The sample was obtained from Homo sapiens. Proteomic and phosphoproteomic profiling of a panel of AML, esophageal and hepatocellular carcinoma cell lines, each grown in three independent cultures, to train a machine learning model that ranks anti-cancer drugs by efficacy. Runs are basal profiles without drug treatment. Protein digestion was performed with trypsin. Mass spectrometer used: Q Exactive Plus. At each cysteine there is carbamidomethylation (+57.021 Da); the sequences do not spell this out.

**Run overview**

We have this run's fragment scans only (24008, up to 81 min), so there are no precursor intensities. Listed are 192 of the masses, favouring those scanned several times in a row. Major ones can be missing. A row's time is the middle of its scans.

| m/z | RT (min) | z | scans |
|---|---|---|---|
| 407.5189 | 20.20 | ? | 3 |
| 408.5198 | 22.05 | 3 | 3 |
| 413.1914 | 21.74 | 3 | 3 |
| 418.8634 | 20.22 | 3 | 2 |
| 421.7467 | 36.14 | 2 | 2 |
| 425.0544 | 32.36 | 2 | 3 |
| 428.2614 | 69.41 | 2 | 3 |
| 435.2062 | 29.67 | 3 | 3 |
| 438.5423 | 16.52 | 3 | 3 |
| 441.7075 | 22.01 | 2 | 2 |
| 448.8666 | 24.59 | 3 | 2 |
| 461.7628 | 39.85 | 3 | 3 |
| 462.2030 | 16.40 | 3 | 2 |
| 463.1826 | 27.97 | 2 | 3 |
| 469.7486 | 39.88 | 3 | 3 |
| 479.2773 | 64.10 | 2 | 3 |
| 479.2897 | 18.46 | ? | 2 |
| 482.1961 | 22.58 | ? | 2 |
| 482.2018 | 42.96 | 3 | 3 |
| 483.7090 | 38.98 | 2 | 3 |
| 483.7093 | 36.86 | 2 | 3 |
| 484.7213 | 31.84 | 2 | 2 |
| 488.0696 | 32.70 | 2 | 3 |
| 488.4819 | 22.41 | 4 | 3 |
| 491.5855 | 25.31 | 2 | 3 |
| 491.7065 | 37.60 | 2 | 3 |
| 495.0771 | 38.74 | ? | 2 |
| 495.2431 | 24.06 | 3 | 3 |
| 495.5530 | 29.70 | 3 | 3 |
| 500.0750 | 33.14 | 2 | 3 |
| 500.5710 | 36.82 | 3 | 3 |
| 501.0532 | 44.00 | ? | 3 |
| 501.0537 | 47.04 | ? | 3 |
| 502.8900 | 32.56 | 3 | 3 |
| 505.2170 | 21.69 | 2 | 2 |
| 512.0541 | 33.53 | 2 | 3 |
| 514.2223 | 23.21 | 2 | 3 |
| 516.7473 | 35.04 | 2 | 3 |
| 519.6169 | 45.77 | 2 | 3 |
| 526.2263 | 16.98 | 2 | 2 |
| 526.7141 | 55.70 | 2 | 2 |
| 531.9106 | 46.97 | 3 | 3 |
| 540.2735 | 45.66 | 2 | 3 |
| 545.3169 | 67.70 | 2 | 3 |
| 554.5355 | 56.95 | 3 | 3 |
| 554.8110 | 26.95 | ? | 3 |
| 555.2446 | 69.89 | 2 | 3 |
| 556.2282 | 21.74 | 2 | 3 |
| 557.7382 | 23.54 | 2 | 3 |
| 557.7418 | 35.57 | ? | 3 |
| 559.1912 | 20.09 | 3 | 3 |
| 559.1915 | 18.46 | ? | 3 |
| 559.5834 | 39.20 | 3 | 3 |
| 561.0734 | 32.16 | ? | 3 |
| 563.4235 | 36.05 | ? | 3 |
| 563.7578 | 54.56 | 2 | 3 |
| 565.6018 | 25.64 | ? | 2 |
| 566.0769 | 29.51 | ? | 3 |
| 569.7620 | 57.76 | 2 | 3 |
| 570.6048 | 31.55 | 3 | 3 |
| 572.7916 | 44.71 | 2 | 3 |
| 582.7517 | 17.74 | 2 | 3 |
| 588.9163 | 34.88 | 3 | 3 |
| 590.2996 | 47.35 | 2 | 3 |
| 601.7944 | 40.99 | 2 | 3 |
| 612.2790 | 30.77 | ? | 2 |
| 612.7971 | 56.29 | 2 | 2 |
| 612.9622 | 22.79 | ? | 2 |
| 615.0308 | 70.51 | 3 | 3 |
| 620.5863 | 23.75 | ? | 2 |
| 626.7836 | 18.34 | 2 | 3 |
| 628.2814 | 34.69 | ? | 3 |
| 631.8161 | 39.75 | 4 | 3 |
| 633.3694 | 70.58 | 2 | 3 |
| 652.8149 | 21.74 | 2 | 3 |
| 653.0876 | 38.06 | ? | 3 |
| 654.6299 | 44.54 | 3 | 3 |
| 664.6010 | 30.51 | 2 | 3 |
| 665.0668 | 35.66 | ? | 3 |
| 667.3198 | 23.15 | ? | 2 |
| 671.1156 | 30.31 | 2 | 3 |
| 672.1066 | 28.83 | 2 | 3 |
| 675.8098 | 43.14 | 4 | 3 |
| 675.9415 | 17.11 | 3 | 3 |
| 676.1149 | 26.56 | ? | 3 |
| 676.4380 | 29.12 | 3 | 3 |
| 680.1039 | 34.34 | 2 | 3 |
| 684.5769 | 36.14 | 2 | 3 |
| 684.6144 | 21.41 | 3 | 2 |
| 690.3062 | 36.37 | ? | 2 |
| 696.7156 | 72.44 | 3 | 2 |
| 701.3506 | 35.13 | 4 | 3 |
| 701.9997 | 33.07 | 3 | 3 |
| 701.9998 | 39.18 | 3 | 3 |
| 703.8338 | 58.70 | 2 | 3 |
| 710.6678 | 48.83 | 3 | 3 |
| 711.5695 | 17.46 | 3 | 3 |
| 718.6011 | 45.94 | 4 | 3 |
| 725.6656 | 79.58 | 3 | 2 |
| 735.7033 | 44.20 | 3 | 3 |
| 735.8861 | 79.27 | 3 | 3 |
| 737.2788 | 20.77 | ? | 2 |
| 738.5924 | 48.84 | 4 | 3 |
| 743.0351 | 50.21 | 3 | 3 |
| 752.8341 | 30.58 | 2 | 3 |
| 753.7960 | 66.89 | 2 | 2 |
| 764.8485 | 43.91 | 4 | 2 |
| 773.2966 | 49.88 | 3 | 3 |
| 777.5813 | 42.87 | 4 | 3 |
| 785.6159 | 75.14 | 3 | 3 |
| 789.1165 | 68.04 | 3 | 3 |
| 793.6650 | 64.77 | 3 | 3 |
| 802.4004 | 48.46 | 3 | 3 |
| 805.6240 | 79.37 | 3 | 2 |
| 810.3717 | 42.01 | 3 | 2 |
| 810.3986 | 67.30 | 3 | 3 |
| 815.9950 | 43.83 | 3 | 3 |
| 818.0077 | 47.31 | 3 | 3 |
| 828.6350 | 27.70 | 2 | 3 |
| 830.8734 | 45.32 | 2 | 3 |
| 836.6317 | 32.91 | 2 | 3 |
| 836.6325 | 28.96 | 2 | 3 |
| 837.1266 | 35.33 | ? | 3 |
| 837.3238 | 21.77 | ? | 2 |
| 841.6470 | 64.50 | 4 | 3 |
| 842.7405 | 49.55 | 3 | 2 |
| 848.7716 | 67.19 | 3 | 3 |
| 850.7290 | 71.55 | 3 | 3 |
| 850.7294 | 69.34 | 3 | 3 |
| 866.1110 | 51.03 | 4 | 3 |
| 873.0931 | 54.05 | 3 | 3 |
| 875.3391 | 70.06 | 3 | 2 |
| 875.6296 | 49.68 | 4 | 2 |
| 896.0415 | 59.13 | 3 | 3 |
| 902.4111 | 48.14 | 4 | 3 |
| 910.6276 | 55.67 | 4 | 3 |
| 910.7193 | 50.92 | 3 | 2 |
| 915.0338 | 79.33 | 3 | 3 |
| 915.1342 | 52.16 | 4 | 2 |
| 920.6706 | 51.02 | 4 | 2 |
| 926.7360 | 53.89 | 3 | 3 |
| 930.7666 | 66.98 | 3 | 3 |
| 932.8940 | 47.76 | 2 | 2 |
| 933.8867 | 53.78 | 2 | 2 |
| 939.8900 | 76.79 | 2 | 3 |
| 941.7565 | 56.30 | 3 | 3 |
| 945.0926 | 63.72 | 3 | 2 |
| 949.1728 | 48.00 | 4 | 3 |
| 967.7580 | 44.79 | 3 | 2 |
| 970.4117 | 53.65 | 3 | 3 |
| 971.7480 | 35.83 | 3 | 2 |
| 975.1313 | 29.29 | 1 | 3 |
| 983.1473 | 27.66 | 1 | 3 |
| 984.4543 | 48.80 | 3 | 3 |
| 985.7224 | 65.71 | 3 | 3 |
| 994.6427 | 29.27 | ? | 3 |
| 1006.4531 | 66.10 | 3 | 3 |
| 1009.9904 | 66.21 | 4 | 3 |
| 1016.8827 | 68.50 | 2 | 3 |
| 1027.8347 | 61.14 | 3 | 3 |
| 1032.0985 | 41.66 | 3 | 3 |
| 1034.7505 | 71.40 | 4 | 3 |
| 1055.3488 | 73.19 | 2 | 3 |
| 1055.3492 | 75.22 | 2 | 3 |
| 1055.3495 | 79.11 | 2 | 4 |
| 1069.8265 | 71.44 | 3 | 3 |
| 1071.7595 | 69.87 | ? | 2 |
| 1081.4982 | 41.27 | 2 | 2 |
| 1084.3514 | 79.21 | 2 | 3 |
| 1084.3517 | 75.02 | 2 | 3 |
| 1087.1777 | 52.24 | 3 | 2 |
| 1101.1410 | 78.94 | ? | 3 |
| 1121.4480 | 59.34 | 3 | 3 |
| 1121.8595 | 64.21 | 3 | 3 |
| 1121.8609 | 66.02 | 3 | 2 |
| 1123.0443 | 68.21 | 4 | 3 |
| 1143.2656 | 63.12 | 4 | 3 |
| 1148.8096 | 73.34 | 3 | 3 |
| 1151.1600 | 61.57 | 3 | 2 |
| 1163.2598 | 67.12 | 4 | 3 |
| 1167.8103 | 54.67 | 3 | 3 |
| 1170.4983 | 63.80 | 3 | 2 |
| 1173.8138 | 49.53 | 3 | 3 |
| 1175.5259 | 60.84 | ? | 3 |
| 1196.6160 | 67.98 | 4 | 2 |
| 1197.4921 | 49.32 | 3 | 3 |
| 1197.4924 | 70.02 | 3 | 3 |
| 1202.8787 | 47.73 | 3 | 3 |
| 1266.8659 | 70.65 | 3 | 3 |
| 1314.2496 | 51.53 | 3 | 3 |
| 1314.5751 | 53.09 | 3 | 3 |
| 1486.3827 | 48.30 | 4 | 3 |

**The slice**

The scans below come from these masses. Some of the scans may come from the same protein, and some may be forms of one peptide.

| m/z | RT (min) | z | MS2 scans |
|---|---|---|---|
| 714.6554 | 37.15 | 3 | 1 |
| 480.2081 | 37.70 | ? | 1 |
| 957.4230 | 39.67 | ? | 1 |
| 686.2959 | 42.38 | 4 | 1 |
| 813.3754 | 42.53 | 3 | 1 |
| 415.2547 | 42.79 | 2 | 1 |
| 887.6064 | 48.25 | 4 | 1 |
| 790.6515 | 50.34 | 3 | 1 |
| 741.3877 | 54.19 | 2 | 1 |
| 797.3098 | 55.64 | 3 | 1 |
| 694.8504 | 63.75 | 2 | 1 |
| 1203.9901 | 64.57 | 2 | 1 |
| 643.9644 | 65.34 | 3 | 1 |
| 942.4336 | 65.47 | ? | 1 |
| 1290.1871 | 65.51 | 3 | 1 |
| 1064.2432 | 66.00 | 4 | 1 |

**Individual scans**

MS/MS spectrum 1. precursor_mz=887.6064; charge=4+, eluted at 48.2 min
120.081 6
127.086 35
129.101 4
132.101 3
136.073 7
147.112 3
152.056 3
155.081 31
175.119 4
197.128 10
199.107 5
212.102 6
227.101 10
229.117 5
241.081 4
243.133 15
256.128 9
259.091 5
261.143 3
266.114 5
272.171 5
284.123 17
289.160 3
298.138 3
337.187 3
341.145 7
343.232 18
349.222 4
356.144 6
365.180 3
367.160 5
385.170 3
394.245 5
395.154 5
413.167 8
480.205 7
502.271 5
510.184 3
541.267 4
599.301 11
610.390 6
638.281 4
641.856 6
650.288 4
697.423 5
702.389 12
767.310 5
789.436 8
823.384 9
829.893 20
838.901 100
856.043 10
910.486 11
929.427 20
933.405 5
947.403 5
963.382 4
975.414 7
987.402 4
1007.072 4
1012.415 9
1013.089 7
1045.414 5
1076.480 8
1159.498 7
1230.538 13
Sequence: GPEENYSRPEAPNEFYDGDHDNDKES[Phospho]DVEI
Confidence: 0.55
Lower-ranked matches: GPEENYSRPEAPNEFY[Phospho]DGDHDNDKESDVEI, 0.35
These differ only in where the modification sits.
From: Histone deacetylase 3 (HDAC3, O15379)
Assignments, taking the likeliest candidate: 127.086 a(2); 155.081 b(2); 284.123 b(3); 243.133 y(2)-H2O; 1230.538 b(11); 256.128 a(3); 413.167 b(4); 341.145 internal PNE; 136.073 immonium Y; 1159.498 b(10); 356.144 internal PEE; 120.081 immonium F; 395.154 b(4)-H2O; 266.114 b(3)-H2O; 933.405 b(8); 385.170 a(4); 132.101 y(1); 510.184 b(5)-NH3; 261.143 y(2); 298.138 internal PEA

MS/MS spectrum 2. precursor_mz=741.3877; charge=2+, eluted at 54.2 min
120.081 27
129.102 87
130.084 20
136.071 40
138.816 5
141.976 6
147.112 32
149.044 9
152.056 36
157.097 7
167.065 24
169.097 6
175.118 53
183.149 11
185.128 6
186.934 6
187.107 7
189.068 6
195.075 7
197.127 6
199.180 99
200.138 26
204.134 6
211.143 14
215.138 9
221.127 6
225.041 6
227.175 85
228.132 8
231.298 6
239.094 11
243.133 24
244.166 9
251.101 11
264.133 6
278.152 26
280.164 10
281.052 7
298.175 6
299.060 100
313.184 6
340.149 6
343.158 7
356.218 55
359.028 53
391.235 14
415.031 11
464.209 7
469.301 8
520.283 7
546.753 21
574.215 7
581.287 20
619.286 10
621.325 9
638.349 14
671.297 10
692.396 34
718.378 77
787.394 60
Sequence: LLELKS[Phospho]PTELMK
Confidence: 0.99
Lower-ranked matches: none
From: Centrosome-associated protein 350 (CEP350, Q5VT06)
Assignments: 199.180 a(2); 129.102 y(1)-H2O; 227.175 b(2); 718.378 y(6); 787.394 y(7)-H3PO4; 356.218 b(3); 692.396 precursor-H3PO4²⁺; 147.112 y(1); 278.152 y(2); 243.133 internal LE; 130.084 y(1)-NH3; 391.235 y(3); 215.138 internal LE-CO; 621.325 y(5); 469.301 b(4); 520.283 y(4)

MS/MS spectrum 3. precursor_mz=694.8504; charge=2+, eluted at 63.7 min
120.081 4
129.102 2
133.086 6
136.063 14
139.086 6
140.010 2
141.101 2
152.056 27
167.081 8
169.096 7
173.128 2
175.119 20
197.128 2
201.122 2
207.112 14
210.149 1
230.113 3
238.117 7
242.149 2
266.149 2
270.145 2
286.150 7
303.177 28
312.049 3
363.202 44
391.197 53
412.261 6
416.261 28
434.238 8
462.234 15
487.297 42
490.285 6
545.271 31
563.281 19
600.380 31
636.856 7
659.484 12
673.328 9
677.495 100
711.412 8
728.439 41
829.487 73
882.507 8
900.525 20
Sequence: [Gln->pyro-Glu]-QLS[Phospho]PATQLAIQR
Confidence: 0.99
Lower-ranked matches: none
From: Uncharacterized protein C14orf93 (C14orf93, Q9H972)
Assignments: 829.487 y(7); 391.197 b(4)-H3PO4; 487.297 y(4); 728.439 y(6); 600.380 y(5); 416.261 y(3); 303.177 y(2); 175.119 y(1); 900.525 y(8); 563.281 b(6)-H3PO4; 462.234 b(5)-H3PO4; 207.112 b(2)-H2O; 882.507 y(8)-H2O; 711.412 y(6)-NH3; 286.150 y(2)-NH3; 169.096 internal PA; 490.285 y(9)-H2O²⁺; 230.113 internal TQ; 270.145 internal PAT; 141.101 internal PA-CO; 197.128 a(2); 242.149 internal QL

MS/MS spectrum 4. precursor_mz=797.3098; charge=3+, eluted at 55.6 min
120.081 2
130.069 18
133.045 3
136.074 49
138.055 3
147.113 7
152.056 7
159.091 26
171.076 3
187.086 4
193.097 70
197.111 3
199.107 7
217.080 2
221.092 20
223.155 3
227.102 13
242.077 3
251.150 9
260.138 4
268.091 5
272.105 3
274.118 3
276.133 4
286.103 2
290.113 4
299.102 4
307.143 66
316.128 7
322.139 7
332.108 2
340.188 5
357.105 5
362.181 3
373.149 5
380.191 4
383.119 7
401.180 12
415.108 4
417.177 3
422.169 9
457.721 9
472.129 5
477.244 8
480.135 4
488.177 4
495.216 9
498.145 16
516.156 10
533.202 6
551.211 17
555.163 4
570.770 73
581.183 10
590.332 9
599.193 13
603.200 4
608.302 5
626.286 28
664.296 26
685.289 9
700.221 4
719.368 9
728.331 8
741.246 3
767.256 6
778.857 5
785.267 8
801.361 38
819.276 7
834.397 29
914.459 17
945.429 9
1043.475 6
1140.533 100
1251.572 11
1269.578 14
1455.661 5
Sequence: GYTS[Phospho]DDDTWEPEIHLEDCK
Confidence: 0.95
Lower-ranked matches: GYT[Phospho]SDDDTWEPEIHLEDCK, 0.05
These differ only in where the modification sits.
From: M-phase phosphoprotein 8 (MPHOSPH8, Q99549)
Assignments, taking the likeliest candidate: 1140.533 y(9); 570.770 y(9)²⁺; 193.097 a(2); 307.143 y(2); 136.074 immonium Y; 801.361 y(6); 626.286 y(10)-H2O²⁺; 159.091 immonium W; 664.296 y(5); 221.092 b(2); 551.211 y(4); 1269.578 y(10); 227.102 internal EP; 401.180 y(6)²⁺; 1251.572 y(10)-H2O; 457.721 y(7)²⁺; 422.169 y(3); 590.332 internal PEIHL; 495.216 internal HLED; 719.368 internal PEIHLE; 251.150 internal IH; 728.331 y(11)²⁺; 477.244 internal PEIH; 147.113 y(1); 322.139 b(3); 316.128 internal WE; 199.107 internal EP-CO; 1043.475 y(8); 533.202 y(4)-H2O; 1455.661 y(11); 778.857 y(12)²⁺; 340.188 internal PEI; 290.113 y(2)-NH3; 380.191 internal EIH; 417.177 internal TWE; 362.181 internal EIH-H2O; 223.155 internal IH-CO; 332.108 internal DDT; 217.080 internal DT

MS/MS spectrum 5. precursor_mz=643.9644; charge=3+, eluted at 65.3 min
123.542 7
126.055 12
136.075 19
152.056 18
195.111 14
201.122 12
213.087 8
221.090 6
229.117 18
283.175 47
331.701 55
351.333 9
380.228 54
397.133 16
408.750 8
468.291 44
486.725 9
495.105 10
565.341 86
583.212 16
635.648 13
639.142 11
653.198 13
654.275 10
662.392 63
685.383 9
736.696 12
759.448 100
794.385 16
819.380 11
Sequence: DLYPDS[Phospho]DWVPPPPPVR
Confidence: 0.80
Lower-ranked matches: DLY[Phospho]PDSDWVPPPPPVR, 0.10
These differ only in where the modification sits.
From: RNA-binding protein 15 (RBM15, Q96T37)
Assignments, taking the likeliest candidate: 759.448 y(7); 565.341 y(5); 662.392 y(6); 331.701 y(6)²⁺; 380.228 y(7)²⁺; 283.175 y(5)²⁺; 468.291 y(4); 136.075 immonium Y; 229.117 b(2); 195.111 internal PP; 201.122 a(2); 213.087 internal PD

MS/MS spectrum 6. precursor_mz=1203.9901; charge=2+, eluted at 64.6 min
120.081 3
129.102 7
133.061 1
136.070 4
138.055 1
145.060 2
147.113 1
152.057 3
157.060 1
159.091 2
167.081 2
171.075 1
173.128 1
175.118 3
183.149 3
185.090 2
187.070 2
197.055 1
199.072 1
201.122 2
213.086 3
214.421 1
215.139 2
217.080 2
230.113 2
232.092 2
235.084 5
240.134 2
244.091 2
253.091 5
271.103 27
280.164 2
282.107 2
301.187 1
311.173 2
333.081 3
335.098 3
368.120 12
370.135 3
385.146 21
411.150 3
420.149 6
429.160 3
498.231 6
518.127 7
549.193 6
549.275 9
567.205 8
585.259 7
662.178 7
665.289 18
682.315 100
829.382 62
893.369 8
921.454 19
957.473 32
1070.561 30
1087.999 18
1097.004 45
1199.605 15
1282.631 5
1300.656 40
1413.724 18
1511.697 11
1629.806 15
Sequence: SGSS[Phospho]S[Phospho]PDSEITELKFPSINHD
Confidence: 0.90
Lower-ranked matches: SGS[Phospho]SS[Phospho]PDSEITELKFPSINHD, 0.05
These differ only in where the modification sits.
From: CTP synthase 1 (CTPS1, P17812)
Assignments, taking the likeliest candidate: 682.315 y(6); 829.382 y(7); 1300.656 y(11); 957.473 y(8); 1070.561 y(9); 271.103 y(2); 385.146 y(3); 921.454 y(16)²⁺; 665.289 y(6)-NH3; 1413.724 y(12); 1199.605 y(10); 1629.806 y(14); 368.120 y(3)-NH3; 549.275 internal PSINH; 585.259 y(5); 498.231 y(4); 1282.631 y(11)-H2O; 253.091 y(2)-H2O; 213.086 internal PD; 429.160 internal PDSE; 120.081 immonium F; 167.081 internal PS-H2O; 232.092 b(3); 217.080 internal SE; 215.139 internal IT; 145.060 b(2); 185.090 internal PS; 201.122 internal SI; 173.128 internal SI-CO; 199.072 internal SE-H2O

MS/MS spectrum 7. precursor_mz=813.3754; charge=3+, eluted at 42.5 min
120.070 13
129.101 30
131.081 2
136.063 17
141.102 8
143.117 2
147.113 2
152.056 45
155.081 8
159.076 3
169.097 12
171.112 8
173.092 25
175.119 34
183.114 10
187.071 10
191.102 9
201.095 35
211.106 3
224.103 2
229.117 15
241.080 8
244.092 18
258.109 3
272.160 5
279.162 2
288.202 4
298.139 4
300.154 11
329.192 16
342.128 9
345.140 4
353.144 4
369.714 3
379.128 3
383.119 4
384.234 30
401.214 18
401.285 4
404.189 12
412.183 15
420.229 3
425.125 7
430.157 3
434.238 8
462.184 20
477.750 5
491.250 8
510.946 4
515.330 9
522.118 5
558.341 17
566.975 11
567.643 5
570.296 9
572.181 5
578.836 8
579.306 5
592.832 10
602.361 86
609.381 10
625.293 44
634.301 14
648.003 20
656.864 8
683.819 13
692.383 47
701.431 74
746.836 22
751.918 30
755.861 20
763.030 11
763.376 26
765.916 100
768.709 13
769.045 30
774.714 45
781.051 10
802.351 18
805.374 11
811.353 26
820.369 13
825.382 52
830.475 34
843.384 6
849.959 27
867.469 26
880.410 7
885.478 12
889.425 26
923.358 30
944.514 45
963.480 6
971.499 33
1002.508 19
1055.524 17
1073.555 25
Sequence: VQRPKEESS[Phospho]EDENEVSNILR
Confidence: 0.80
Lower-ranked matches: VQRPKEES[Phospho]SEDENEVSNILR, 0.20
These differ only in where the modification sits.
From: OTU domain-containing protein 4 (OTUD4, Q01804)
Assignments, taking the likeliest candidate: 602.361 y(5); 701.431 y(6); 944.514 y(8); 830.475 y(7); 175.119 y(1); 384.234 b(3); 867.469 b(7); 1073.555 y(9); 634.301 b(11)-H3PO4²⁺; 820.369 b(14)-H3PO4²⁺; 609.381 b(5); 515.330 y(4); 434.238 b(7)²⁺; 477.750 b(8)²⁺; 288.202 y(2); 401.285 y(3); 369.714 b(6)²⁺; 211.106 b(2)-NH3

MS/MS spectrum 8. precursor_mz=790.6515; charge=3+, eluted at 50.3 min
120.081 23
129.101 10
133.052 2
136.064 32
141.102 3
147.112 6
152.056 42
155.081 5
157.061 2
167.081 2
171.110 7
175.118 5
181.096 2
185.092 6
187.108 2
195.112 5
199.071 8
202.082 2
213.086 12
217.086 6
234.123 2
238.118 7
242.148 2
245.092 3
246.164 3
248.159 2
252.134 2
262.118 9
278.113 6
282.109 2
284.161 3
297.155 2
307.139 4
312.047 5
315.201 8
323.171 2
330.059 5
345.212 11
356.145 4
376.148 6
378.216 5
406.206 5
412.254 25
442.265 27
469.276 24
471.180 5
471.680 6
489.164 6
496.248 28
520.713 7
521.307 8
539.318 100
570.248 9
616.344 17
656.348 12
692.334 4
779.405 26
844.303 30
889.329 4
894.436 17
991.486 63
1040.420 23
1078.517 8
Sequence: FNS[Phospho]ESESGSEASSPDYFGPPAK
Confidence: 0.20
Lower-ranked matches: FNSES[Phospho]ESGSEASSPDYFGPPAK, 0.20; FNSESESGSEAS[Phospho]SPDYFGPPAK, 0.20; FNSESESGS[Phospho]EASSPDYFGPPAK, 0.15
These differ only in where the modification sits.
From: HIRA-interacting protein 3 (HIRIP3, Q9BW71), if the peptide is right
Assignments, taking the likeliest candidate: 991.486 y(9); 496.248 y(9)²⁺; 779.405 y(7); 412.254 y(4); 469.276 y(5); 120.081 immonium F; 894.436 y(8); 616.344 y(6); 129.101 y(1)-H2O; 262.118 b(2); 1078.517 y(10); 315.201 y(3); 147.112 y(1); 376.148 internal PDY; 245.092 b(2)-NH3; 252.134 internal GPP; 234.123 a(2); 323.171 internal GPPA

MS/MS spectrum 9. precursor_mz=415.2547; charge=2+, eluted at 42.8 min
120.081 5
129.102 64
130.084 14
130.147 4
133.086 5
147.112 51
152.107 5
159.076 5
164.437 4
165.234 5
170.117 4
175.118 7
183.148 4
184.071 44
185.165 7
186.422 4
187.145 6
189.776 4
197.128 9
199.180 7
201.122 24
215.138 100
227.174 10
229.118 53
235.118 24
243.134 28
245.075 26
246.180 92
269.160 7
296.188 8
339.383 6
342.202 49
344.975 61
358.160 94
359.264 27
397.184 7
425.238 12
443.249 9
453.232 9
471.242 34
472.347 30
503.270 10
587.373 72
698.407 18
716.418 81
Sequence: LEDLIVK
Confidence: 0.90
Lower-ranked matches: none
Assignments: 215.138 a(2); 358.160 b(3); 246.180 y(2); 716.418 y(6); 587.373 y(5); 129.102 y(1)-H2O; 229.118 internal DL; 147.112 y(1); 342.202 internal DLI; 471.242 b(4); 472.347 y(4); 243.134 b(2); 359.264 y(3); 245.075 internal ED; 201.122 internal DL-CO; 698.407 y(6)-H2O; 130.084 y(1)-NH3; 227.174 internal LI; 453.232 b(4)-H2O; 443.249 a(4); 199.180 internal LI-CO

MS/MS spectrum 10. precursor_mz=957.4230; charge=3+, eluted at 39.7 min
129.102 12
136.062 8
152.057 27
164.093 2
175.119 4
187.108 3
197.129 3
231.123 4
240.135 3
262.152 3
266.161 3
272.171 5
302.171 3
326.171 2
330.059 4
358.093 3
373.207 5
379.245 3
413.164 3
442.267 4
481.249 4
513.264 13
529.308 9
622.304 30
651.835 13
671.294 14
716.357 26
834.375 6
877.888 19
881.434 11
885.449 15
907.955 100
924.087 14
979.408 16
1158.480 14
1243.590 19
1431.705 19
Sequence: KHIKEEPLS[Phospho]EEEPCTSTAIAS[Phospho]PEK
Confidence: 0.85
Lower-ranked matches: none
From: Nucleolar protein 58 (NOP58, Q9Y2X3)
Assignments: 622.304 y(12)-H3PO4²⁺; 716.357 b(12)-H3PO4²⁺; 1243.590 y(12)-H3PO4; 1431.705 b(12)-H3PO4; 979.408 b(16)-NH3²⁺; 671.294 y(12)²⁺; 651.835 b(11)-H3PO4²⁺; 513.264 y(5)-H3PO4; 129.102 y(1)-H2O; 373.207 y(3); 187.108 y(3)²⁺; 266.161 b(2); 379.245 b(3)

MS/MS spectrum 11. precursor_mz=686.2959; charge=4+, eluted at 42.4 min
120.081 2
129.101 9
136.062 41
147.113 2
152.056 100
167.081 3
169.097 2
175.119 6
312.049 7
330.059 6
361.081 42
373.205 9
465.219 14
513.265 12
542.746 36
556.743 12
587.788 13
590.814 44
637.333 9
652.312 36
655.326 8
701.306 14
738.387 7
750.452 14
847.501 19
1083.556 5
Sequence: HIKEEPLS[Phospho]EEEPCTSTAIAS[Phospho]PEK
Confidence: 0.85
Lower-ranked matches: none
From: Nucleolar protein 58 (NOP58, Q9Y2X3)
Assignments: 652.312 b(11)-H3PO4²⁺; 542.746 y(10)²⁺; 701.306 b(11)²⁺; 587.788 b(10)-H3PO4²⁺; 513.265 y(5)-H3PO4; 129.101 y(1)-H2O; 373.205 y(3); 637.333 b(5); 147.113 y(1)

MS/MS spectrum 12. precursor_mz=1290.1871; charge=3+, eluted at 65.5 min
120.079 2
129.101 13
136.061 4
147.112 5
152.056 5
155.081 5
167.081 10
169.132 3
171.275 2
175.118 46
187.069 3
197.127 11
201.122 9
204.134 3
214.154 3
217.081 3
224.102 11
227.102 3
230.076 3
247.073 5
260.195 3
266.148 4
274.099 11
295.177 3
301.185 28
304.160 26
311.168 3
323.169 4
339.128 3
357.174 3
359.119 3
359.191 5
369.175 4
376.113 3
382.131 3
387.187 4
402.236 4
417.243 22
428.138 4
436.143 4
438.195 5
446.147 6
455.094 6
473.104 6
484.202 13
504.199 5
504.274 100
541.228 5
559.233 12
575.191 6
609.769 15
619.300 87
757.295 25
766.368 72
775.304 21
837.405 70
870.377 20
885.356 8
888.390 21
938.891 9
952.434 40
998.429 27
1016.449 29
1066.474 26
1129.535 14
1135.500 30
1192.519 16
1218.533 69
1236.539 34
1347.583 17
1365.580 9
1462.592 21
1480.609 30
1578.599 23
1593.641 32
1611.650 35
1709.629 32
Sequence: LSGEGDTDLGALSNDGSDDGPSVMDETS[Phospho]NDAFDSLER
Confidence: 0.90
Lower-ranked matches: LSGEGDTDLGALSNDGSDDGPSVMDET[Phospho]SNDAFDSLER, 0.10
These differ only in where the modification sits.
From: Zinc finger protein 609 (ZNF609, O15014)
Assignments, taking the likeliest candidate: 504.274 y(4); 619.300 y(5); 766.368 y(6); 837.405 y(7); 175.118 y(1); 952.434 y(8); 1611.650 y(14)-H3PO4; 1236.539 y(11)-H3PO4; 1709.629 y(14); 1135.500 y(10)-H3PO4; 1480.609 y(13)-H3PO4; 1016.449 b(11); 998.429 b(11)-H2O; 304.160 y(2); 1066.474 y(9); 757.295 b(8)-H2O; 1578.599 y(13); 417.243 y(3); 888.390 b(9); 775.304 b(8); 870.377 b(9)-H2O; 1129.535 b(12); 559.233 b(6); 201.122 b(2); 1365.580 y(12)-H3PO4; 155.081 internal GP; 247.073 internal MD; 541.228 b(6)-H2O; 359.191 a(4); 369.175 b(4)-H2O; 387.187 b(4); 217.081 internal DT; 230.076 internal ND; 359.119 internal GEGD; 357.174 internal DLGA; 376.113 internal MDE; 187.069 internal GE; 120.079 immonium F

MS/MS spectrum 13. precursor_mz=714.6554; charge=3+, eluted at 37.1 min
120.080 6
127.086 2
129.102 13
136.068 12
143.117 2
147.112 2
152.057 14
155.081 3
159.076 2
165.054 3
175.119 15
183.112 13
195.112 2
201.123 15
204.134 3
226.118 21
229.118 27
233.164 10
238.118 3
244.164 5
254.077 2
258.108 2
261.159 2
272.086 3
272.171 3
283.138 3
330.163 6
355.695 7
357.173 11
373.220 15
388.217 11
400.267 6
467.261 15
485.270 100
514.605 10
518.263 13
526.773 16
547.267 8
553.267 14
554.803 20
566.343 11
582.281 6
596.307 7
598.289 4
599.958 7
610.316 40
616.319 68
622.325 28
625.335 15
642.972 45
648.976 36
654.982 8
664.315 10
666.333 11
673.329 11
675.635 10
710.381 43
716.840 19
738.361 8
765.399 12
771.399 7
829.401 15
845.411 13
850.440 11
Sequence: LDTGPQSLS[Phospho]GKST[Phospho]PQPPSGK
Confidence: 0.40
Lower-ranked matches: LDTGPQSLS[Phospho]GKS[Phospho]TPQPPSGK, 0.30; LDTGPQSLSGKS[Phospho]T[Phospho]PQPPSGK, 0.10; LDTGPQS[Phospho]LSGKST[Phospho]PQPPSGK, 0.10
These differ only in where the modification sits.
From: General transcription factor IIF subunit 1 (GTF2F1, P35269)
Assignments, taking the likeliest candidate: 485.270 y(5); 710.381 y(7); 229.118 b(2); 716.840 y(14)-H3PO4²⁺; 201.123 a(2); 467.261 y(5)-H2O; 829.401 y(16)-H3PO4²⁺; 129.102 y(1)-H2O; 388.217 y(4); 673.329 y(13)-H3PO4²⁺; 596.307 y(6)-NH3; 355.695 y(7)²⁺; 330.163 b(3); 582.281 y(11)²⁺; 204.134 y(2); 283.138 internal GPQ; 147.112 y(1)

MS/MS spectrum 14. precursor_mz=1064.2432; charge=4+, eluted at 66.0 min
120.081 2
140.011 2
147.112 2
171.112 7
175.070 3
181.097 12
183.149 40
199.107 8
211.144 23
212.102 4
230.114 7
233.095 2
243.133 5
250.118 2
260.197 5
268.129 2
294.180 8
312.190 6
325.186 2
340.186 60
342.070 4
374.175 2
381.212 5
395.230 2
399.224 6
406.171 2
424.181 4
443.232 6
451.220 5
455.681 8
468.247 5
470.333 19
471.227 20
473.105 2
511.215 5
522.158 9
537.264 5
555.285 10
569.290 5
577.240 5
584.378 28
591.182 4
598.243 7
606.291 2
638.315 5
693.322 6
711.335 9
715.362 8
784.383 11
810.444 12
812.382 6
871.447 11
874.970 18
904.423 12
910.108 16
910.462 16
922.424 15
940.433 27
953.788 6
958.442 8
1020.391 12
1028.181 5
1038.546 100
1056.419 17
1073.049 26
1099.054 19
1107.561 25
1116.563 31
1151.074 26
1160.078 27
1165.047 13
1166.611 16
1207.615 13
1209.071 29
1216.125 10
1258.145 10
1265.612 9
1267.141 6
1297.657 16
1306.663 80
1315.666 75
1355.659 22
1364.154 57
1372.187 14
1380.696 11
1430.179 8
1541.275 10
Sequence: SSS[Phospho]PTSSLTQPIEMPTLSSS[Phospho]PTEERPTVGPGQQDNPLLK
Confidence: 0.75
Lower-ranked matches: S[Phospho]SSPTSSLTQPIEMPTLSSS[Phospho]PTEERPTVGPGQQDNPLLK, 0.05
These differ only in where the modification sits.
From: Lysine-specific demethylase 3B (KDM3B, Q7LBC6), if the peptide is right
Assignments, taking the likeliest candidate: 1038.546 y(19)²⁺; 1315.666 y(25)-H3PO4²⁺; 340.186 internal PIE; 1116.563 y(21)-H3PO4²⁺; 1209.071 y(22)²⁺; 584.378 y(5); 1160.078 y(22)-H3PO4²⁺; 1073.049 y(20)-H3PO4²⁺; 1355.659 y(25)-H2O²⁺; 471.227 internal PIEM; 470.333 y(4); 874.970 y(16)²⁺; 1056.419 b(10); 1166.611 y(11); 910.108 y(25)³⁺; 810.444 y(15)²⁺; 1265.612 y(23)²⁺; 522.158 b(5)-H2O; 958.442 b(10)-H3PO4; 1430.179 y(26)²⁺; 294.180 internal PTL-H2O; 443.232 internal MPTL; 953.788 y(26)³⁺; 399.224 internal PTLS; 312.190 internal PTL; 1267.141 y(24)-H3PO4²⁺; 468.247 internal QPIE; 260.197 y(2); 342.070 b(3); 212.102 internal GPG; 175.070 b(2); 147.112 y(1); 325.186 internal NPL; 374.175 internal IEM

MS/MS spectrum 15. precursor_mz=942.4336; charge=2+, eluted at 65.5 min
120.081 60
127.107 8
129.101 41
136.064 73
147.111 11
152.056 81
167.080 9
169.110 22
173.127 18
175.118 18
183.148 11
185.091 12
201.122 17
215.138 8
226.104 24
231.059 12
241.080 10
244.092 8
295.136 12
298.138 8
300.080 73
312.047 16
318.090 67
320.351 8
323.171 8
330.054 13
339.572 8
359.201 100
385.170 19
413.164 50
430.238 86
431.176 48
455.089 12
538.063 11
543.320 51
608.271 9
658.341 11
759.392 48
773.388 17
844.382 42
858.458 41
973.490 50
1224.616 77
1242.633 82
Sequence: DDSIIS[Phospho]SLDVTDIAPSR
Confidence: 0.60
Lower-ranked matches: DDSIISS[Phospho]LDVTDIAPSR, 0.35
These differ only in where the modification sits.
From: DNA repair protein XRCC4 (XRCC4, Q13426)
Assignments, taking the likeliest candidate: 359.201 y(3); 430.238 y(4); 1242.633 y(12)-H3PO4; 300.080 b(3)-H2O; 318.090 b(3); 543.320 y(5); 413.164 b(4)-H2O; 973.490 y(9); 759.392 y(7); 431.176 b(4); 858.458 y(8); 175.118 y(1); 173.127 internal SI-CO; 201.122 internal SI; 185.091 internal PS; 231.059 b(2); 658.341 y(6); 167.080 internal PS-H2O

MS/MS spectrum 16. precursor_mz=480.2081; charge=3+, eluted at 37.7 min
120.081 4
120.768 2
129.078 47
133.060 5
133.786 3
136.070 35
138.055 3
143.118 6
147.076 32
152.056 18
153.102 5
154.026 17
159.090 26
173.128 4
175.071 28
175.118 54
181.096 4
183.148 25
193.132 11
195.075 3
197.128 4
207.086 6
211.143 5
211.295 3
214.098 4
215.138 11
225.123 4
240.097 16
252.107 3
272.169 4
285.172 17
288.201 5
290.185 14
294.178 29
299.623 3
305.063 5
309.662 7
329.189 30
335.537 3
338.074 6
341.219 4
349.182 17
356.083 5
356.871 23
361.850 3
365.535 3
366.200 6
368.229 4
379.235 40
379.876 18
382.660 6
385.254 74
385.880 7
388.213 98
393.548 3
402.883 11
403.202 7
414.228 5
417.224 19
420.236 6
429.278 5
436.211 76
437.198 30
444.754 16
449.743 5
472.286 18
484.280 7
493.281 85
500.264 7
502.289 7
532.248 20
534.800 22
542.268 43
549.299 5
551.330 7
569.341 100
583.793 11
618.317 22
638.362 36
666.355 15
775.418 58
Sequence: SST[Phospho]PLHS[Phospho]PSPIR
Confidence: 0.95
Lower-ranked matches: none
From: BAG family molecular chaperone regulator 3 (BAG3, O95817)
Assignments: 569.341 y(5); 388.213 y(7)-H3PO4²⁺; 493.281 y(9)-H3PO4²⁺; 385.254 y(3); 775.418 y(7)-H3PO4; 175.118 y(1); 542.268 y(9)²⁺; 638.362 y(6)-H3PO4; 147.076 a(2); 437.198 y(7)²⁺; 175.071 b(2); 183.148 internal PL-CO; 472.286 y(4); 285.172 y(5)²⁺; 444.754 y(8)-H3PO4²⁺; 193.132 y(3)²⁺; 583.793 y(10)-H3PO4²⁺; 551.330 y(5)-H2O; 338.074 b(3)-H2O; 305.063 internal HS[Phospho]; 288.201 y(2); 356.083 b(3); 211.143 internal PL; 368.229 y(3)-NH3; 361.850 y(9)³⁺

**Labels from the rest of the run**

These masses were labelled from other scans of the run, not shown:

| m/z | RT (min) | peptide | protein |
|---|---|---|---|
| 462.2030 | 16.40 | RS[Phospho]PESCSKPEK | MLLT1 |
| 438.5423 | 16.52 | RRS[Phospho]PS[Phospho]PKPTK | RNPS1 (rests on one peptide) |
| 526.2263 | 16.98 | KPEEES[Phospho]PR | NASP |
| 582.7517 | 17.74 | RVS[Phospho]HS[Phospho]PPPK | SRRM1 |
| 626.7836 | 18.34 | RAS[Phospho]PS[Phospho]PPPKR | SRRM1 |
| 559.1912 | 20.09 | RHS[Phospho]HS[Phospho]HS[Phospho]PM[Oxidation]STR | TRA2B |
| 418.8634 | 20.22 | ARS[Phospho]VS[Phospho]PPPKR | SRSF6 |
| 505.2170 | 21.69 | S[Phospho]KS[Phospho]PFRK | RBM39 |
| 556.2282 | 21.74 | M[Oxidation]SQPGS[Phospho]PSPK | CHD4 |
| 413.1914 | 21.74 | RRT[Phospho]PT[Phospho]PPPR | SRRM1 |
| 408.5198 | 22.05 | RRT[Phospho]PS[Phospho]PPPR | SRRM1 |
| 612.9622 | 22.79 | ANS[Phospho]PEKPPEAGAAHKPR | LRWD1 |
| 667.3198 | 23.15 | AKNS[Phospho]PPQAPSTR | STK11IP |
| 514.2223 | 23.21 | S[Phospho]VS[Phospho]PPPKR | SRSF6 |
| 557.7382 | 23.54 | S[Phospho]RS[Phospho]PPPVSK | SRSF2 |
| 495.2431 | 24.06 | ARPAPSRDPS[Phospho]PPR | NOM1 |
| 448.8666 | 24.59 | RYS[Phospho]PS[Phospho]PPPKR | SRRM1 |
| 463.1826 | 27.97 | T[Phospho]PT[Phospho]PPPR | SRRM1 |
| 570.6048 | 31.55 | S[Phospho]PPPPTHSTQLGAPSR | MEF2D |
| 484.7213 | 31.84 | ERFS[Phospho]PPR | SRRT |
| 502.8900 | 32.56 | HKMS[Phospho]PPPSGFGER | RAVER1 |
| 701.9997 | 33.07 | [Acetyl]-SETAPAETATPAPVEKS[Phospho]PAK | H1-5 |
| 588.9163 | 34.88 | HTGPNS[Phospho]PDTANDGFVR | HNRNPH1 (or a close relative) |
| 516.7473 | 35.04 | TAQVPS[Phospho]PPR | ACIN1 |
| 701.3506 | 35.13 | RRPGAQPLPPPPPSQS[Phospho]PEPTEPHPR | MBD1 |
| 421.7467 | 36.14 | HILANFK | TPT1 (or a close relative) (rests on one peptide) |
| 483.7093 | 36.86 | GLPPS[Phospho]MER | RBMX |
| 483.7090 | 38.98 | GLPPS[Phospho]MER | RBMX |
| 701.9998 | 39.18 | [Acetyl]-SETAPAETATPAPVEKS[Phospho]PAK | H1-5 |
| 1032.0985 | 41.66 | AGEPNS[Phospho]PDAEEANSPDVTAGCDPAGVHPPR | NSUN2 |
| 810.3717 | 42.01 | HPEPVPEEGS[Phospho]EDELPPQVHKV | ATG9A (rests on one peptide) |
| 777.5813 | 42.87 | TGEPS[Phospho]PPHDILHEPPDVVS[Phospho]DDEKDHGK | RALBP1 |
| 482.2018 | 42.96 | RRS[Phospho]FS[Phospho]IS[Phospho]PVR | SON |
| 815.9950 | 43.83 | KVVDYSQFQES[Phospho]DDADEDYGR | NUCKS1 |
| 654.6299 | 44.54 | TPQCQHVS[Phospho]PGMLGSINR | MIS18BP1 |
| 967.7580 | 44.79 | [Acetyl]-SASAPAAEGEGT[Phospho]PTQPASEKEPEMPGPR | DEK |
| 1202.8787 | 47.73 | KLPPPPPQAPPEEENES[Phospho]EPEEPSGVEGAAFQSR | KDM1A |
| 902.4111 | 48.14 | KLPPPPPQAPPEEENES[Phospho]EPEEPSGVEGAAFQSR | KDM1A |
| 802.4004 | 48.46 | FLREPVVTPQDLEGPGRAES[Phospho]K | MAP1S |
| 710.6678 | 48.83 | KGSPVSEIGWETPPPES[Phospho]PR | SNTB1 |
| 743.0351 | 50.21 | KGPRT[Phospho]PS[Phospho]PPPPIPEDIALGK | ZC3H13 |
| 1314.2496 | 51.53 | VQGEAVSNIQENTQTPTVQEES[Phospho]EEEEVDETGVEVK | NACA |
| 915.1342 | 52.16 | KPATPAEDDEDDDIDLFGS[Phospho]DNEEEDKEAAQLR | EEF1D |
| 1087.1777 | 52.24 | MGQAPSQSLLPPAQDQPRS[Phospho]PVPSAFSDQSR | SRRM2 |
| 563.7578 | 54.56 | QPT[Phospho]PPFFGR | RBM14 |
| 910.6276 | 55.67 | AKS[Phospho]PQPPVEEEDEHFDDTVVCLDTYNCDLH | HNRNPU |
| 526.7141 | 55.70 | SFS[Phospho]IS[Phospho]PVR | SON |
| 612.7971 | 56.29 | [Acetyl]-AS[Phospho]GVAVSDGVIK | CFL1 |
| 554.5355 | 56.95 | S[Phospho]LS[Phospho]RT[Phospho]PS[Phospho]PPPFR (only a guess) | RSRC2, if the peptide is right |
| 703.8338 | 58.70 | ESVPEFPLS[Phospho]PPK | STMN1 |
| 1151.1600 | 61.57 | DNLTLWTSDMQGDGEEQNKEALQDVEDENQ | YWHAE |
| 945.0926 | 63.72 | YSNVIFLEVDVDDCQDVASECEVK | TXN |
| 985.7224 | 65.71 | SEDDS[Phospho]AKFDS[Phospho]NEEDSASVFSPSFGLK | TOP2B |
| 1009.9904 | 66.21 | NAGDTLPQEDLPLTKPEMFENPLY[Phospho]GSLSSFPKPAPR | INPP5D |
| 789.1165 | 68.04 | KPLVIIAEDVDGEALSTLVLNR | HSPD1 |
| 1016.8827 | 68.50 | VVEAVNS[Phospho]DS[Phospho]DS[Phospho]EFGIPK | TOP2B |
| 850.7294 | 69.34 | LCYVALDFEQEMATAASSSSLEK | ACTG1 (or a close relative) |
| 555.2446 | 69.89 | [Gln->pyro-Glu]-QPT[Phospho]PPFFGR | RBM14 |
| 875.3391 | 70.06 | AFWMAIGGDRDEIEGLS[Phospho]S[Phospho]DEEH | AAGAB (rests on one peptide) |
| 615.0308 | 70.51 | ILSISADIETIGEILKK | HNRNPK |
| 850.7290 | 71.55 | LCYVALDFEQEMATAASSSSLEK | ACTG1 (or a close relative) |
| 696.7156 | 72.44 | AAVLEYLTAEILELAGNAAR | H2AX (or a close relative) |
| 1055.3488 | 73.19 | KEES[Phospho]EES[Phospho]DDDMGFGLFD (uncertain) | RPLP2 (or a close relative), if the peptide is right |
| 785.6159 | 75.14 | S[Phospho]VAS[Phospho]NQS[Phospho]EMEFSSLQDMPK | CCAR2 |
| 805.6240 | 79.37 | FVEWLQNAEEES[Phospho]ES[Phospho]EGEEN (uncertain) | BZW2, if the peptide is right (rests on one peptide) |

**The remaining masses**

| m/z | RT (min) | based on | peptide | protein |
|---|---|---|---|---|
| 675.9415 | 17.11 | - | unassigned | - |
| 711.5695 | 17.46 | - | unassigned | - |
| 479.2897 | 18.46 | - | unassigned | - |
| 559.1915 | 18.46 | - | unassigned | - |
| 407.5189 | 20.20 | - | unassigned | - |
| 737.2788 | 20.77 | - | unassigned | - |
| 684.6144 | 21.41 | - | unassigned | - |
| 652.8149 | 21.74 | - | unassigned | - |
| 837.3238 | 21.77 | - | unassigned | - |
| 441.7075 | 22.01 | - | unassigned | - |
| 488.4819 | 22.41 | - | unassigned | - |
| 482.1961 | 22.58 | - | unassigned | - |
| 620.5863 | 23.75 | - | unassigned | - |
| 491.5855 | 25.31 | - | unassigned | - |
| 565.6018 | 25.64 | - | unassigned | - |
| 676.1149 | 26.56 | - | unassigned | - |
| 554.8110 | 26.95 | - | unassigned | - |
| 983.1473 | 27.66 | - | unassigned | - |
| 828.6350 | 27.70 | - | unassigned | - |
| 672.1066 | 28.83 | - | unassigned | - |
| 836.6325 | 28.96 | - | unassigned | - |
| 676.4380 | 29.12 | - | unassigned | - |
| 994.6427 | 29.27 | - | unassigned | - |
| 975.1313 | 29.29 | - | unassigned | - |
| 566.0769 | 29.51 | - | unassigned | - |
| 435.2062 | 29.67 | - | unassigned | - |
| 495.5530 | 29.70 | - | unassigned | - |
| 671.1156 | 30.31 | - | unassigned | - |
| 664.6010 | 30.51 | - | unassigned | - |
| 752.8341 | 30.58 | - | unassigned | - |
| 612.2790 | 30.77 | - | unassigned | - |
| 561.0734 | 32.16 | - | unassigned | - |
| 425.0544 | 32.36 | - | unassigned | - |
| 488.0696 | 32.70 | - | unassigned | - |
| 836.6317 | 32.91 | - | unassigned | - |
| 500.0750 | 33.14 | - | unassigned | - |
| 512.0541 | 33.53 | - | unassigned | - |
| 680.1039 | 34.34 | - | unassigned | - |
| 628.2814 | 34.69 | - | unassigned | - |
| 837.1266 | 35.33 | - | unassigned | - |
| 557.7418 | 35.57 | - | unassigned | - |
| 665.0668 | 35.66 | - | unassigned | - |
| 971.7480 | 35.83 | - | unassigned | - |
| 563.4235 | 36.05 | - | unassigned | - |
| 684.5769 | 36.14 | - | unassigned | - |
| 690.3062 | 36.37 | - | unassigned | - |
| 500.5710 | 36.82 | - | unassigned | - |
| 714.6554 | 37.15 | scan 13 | LDTGPQSLS[Phospho]GKST[Phospho]PQPPSGK (site uncertain) | GTF2F1 |
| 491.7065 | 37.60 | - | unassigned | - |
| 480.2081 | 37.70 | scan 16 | SST[Phospho]PLHS[Phospho]PSPIR | BAG3 |
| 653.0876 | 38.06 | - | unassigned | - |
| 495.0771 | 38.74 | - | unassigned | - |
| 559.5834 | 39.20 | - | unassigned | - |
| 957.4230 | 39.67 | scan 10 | KHIKEEPLS[Phospho]EEEPCTSTAIAS[Phospho]PEK | NOP58 |
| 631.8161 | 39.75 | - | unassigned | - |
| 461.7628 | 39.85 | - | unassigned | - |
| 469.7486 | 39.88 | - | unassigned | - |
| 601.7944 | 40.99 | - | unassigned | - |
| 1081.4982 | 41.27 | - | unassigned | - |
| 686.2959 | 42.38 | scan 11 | HIKEEPLS[Phospho]EEEPCTSTAIAS[Phospho]PEK | NOP58 |
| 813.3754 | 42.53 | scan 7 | VQRPKEESS[Phospho]EDENEVSNILR (site uncertain) | OTUD4 |
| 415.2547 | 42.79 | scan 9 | LEDLIVK | - |
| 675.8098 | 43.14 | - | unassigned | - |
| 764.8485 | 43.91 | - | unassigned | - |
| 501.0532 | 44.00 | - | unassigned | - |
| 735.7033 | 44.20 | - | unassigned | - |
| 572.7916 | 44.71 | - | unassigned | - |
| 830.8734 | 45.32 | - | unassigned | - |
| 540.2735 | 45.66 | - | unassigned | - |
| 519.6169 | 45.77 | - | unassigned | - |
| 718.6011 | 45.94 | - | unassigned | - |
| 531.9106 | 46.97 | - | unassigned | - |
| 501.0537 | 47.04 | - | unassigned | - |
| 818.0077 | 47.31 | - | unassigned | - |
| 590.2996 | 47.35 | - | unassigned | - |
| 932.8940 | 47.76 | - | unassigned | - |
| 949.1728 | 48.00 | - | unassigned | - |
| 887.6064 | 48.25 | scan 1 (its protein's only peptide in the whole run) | GPEENYSRPEAPNEFYDGDHDNDKES[Phospho]DVEI (site uncertain) | HDAC3 (rests on one peptide) |
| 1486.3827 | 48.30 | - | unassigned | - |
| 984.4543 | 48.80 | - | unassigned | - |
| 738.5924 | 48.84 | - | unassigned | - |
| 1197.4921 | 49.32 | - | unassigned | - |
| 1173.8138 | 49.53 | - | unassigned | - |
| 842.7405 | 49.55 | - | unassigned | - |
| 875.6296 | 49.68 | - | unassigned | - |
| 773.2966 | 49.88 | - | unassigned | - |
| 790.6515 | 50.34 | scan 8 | FNS[Phospho]ESESGSEASSPDYFGPPAK (only a guess) | HIRIP3, if the peptide is right |
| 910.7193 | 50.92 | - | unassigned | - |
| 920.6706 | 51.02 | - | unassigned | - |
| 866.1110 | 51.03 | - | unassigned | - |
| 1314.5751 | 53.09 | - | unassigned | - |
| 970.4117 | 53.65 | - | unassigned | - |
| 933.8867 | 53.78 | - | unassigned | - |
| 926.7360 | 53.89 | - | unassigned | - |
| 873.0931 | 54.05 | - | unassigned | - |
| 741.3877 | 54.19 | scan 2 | LLELKS[Phospho]PTELMK | CEP350 |
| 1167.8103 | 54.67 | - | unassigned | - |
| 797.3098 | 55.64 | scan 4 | GYTS[Phospho]DDDTWEPEIHLEDCK (site uncertain) | MPHOSPH8 |
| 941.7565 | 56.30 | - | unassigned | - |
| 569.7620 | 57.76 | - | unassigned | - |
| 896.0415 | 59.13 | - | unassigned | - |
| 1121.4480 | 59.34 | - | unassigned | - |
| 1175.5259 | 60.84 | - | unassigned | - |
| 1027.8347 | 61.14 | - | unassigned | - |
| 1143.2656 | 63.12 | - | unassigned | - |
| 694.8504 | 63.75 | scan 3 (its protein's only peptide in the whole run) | [Gln->pyro-Glu]-QLS[Phospho]PATQLAIQR | C14orf93 (rests on one peptide) |
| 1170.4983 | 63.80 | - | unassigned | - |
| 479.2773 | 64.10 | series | likely an ethoxylated polymer, in a series 44.026 Da apart in neutral mass | - |
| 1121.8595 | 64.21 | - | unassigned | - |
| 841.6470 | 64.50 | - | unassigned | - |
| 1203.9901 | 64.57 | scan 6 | SGSS[Phospho]S[Phospho]PDSEITELKFPSINHD (site uncertain) | CTPS1 |
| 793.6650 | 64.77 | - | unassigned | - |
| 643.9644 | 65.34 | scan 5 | DLYPDS[Phospho]DWVPPPPPVR (site uncertain) | RBM15 |
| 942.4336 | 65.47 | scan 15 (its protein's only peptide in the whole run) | DDSIIS[Phospho]SLDVTDIAPSR (site uncertain) | XRCC4 (rests on one peptide) |
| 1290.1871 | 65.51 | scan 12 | LSGEGDTDLGALSNDGSDDGPSVMDETS[Phospho]NDAFDSLER (site uncertain) | ZNF609 |
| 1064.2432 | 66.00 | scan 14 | SSS[Phospho]PTSSLTQPIEMPTLSSS[Phospho]PTEERPTVGPGQQDNPLLK (uncertain) | KDM3B, if the peptide is right |
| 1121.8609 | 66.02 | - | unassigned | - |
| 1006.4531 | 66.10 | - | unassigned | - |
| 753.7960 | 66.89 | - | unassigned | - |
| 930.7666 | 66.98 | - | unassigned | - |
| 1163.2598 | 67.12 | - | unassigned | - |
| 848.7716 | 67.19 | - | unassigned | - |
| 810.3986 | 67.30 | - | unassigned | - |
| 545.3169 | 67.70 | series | likely an ethoxylated polymer, in a series 44.026 Da apart in neutral mass | - |
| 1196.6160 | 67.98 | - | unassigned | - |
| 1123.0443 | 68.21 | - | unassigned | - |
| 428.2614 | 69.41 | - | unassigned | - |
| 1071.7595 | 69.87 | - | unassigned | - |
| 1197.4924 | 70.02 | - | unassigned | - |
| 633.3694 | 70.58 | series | likely an ethoxylated polymer, in a series 44.026 Da apart in neutral mass | - |
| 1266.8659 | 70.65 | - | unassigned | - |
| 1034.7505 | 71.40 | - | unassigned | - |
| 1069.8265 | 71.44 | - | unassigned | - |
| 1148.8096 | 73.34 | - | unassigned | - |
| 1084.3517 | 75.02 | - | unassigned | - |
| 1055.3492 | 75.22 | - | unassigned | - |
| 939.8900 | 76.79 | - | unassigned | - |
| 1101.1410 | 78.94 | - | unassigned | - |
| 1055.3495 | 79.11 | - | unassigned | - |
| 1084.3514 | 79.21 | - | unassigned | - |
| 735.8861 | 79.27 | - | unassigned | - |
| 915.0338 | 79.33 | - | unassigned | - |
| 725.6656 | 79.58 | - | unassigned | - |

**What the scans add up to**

- Scans 10 and 11: 2 peptides of Nucleolar protein 58 (NOP58, Q9Y2X3). These scans cover residues 494-517 of its 529 residues.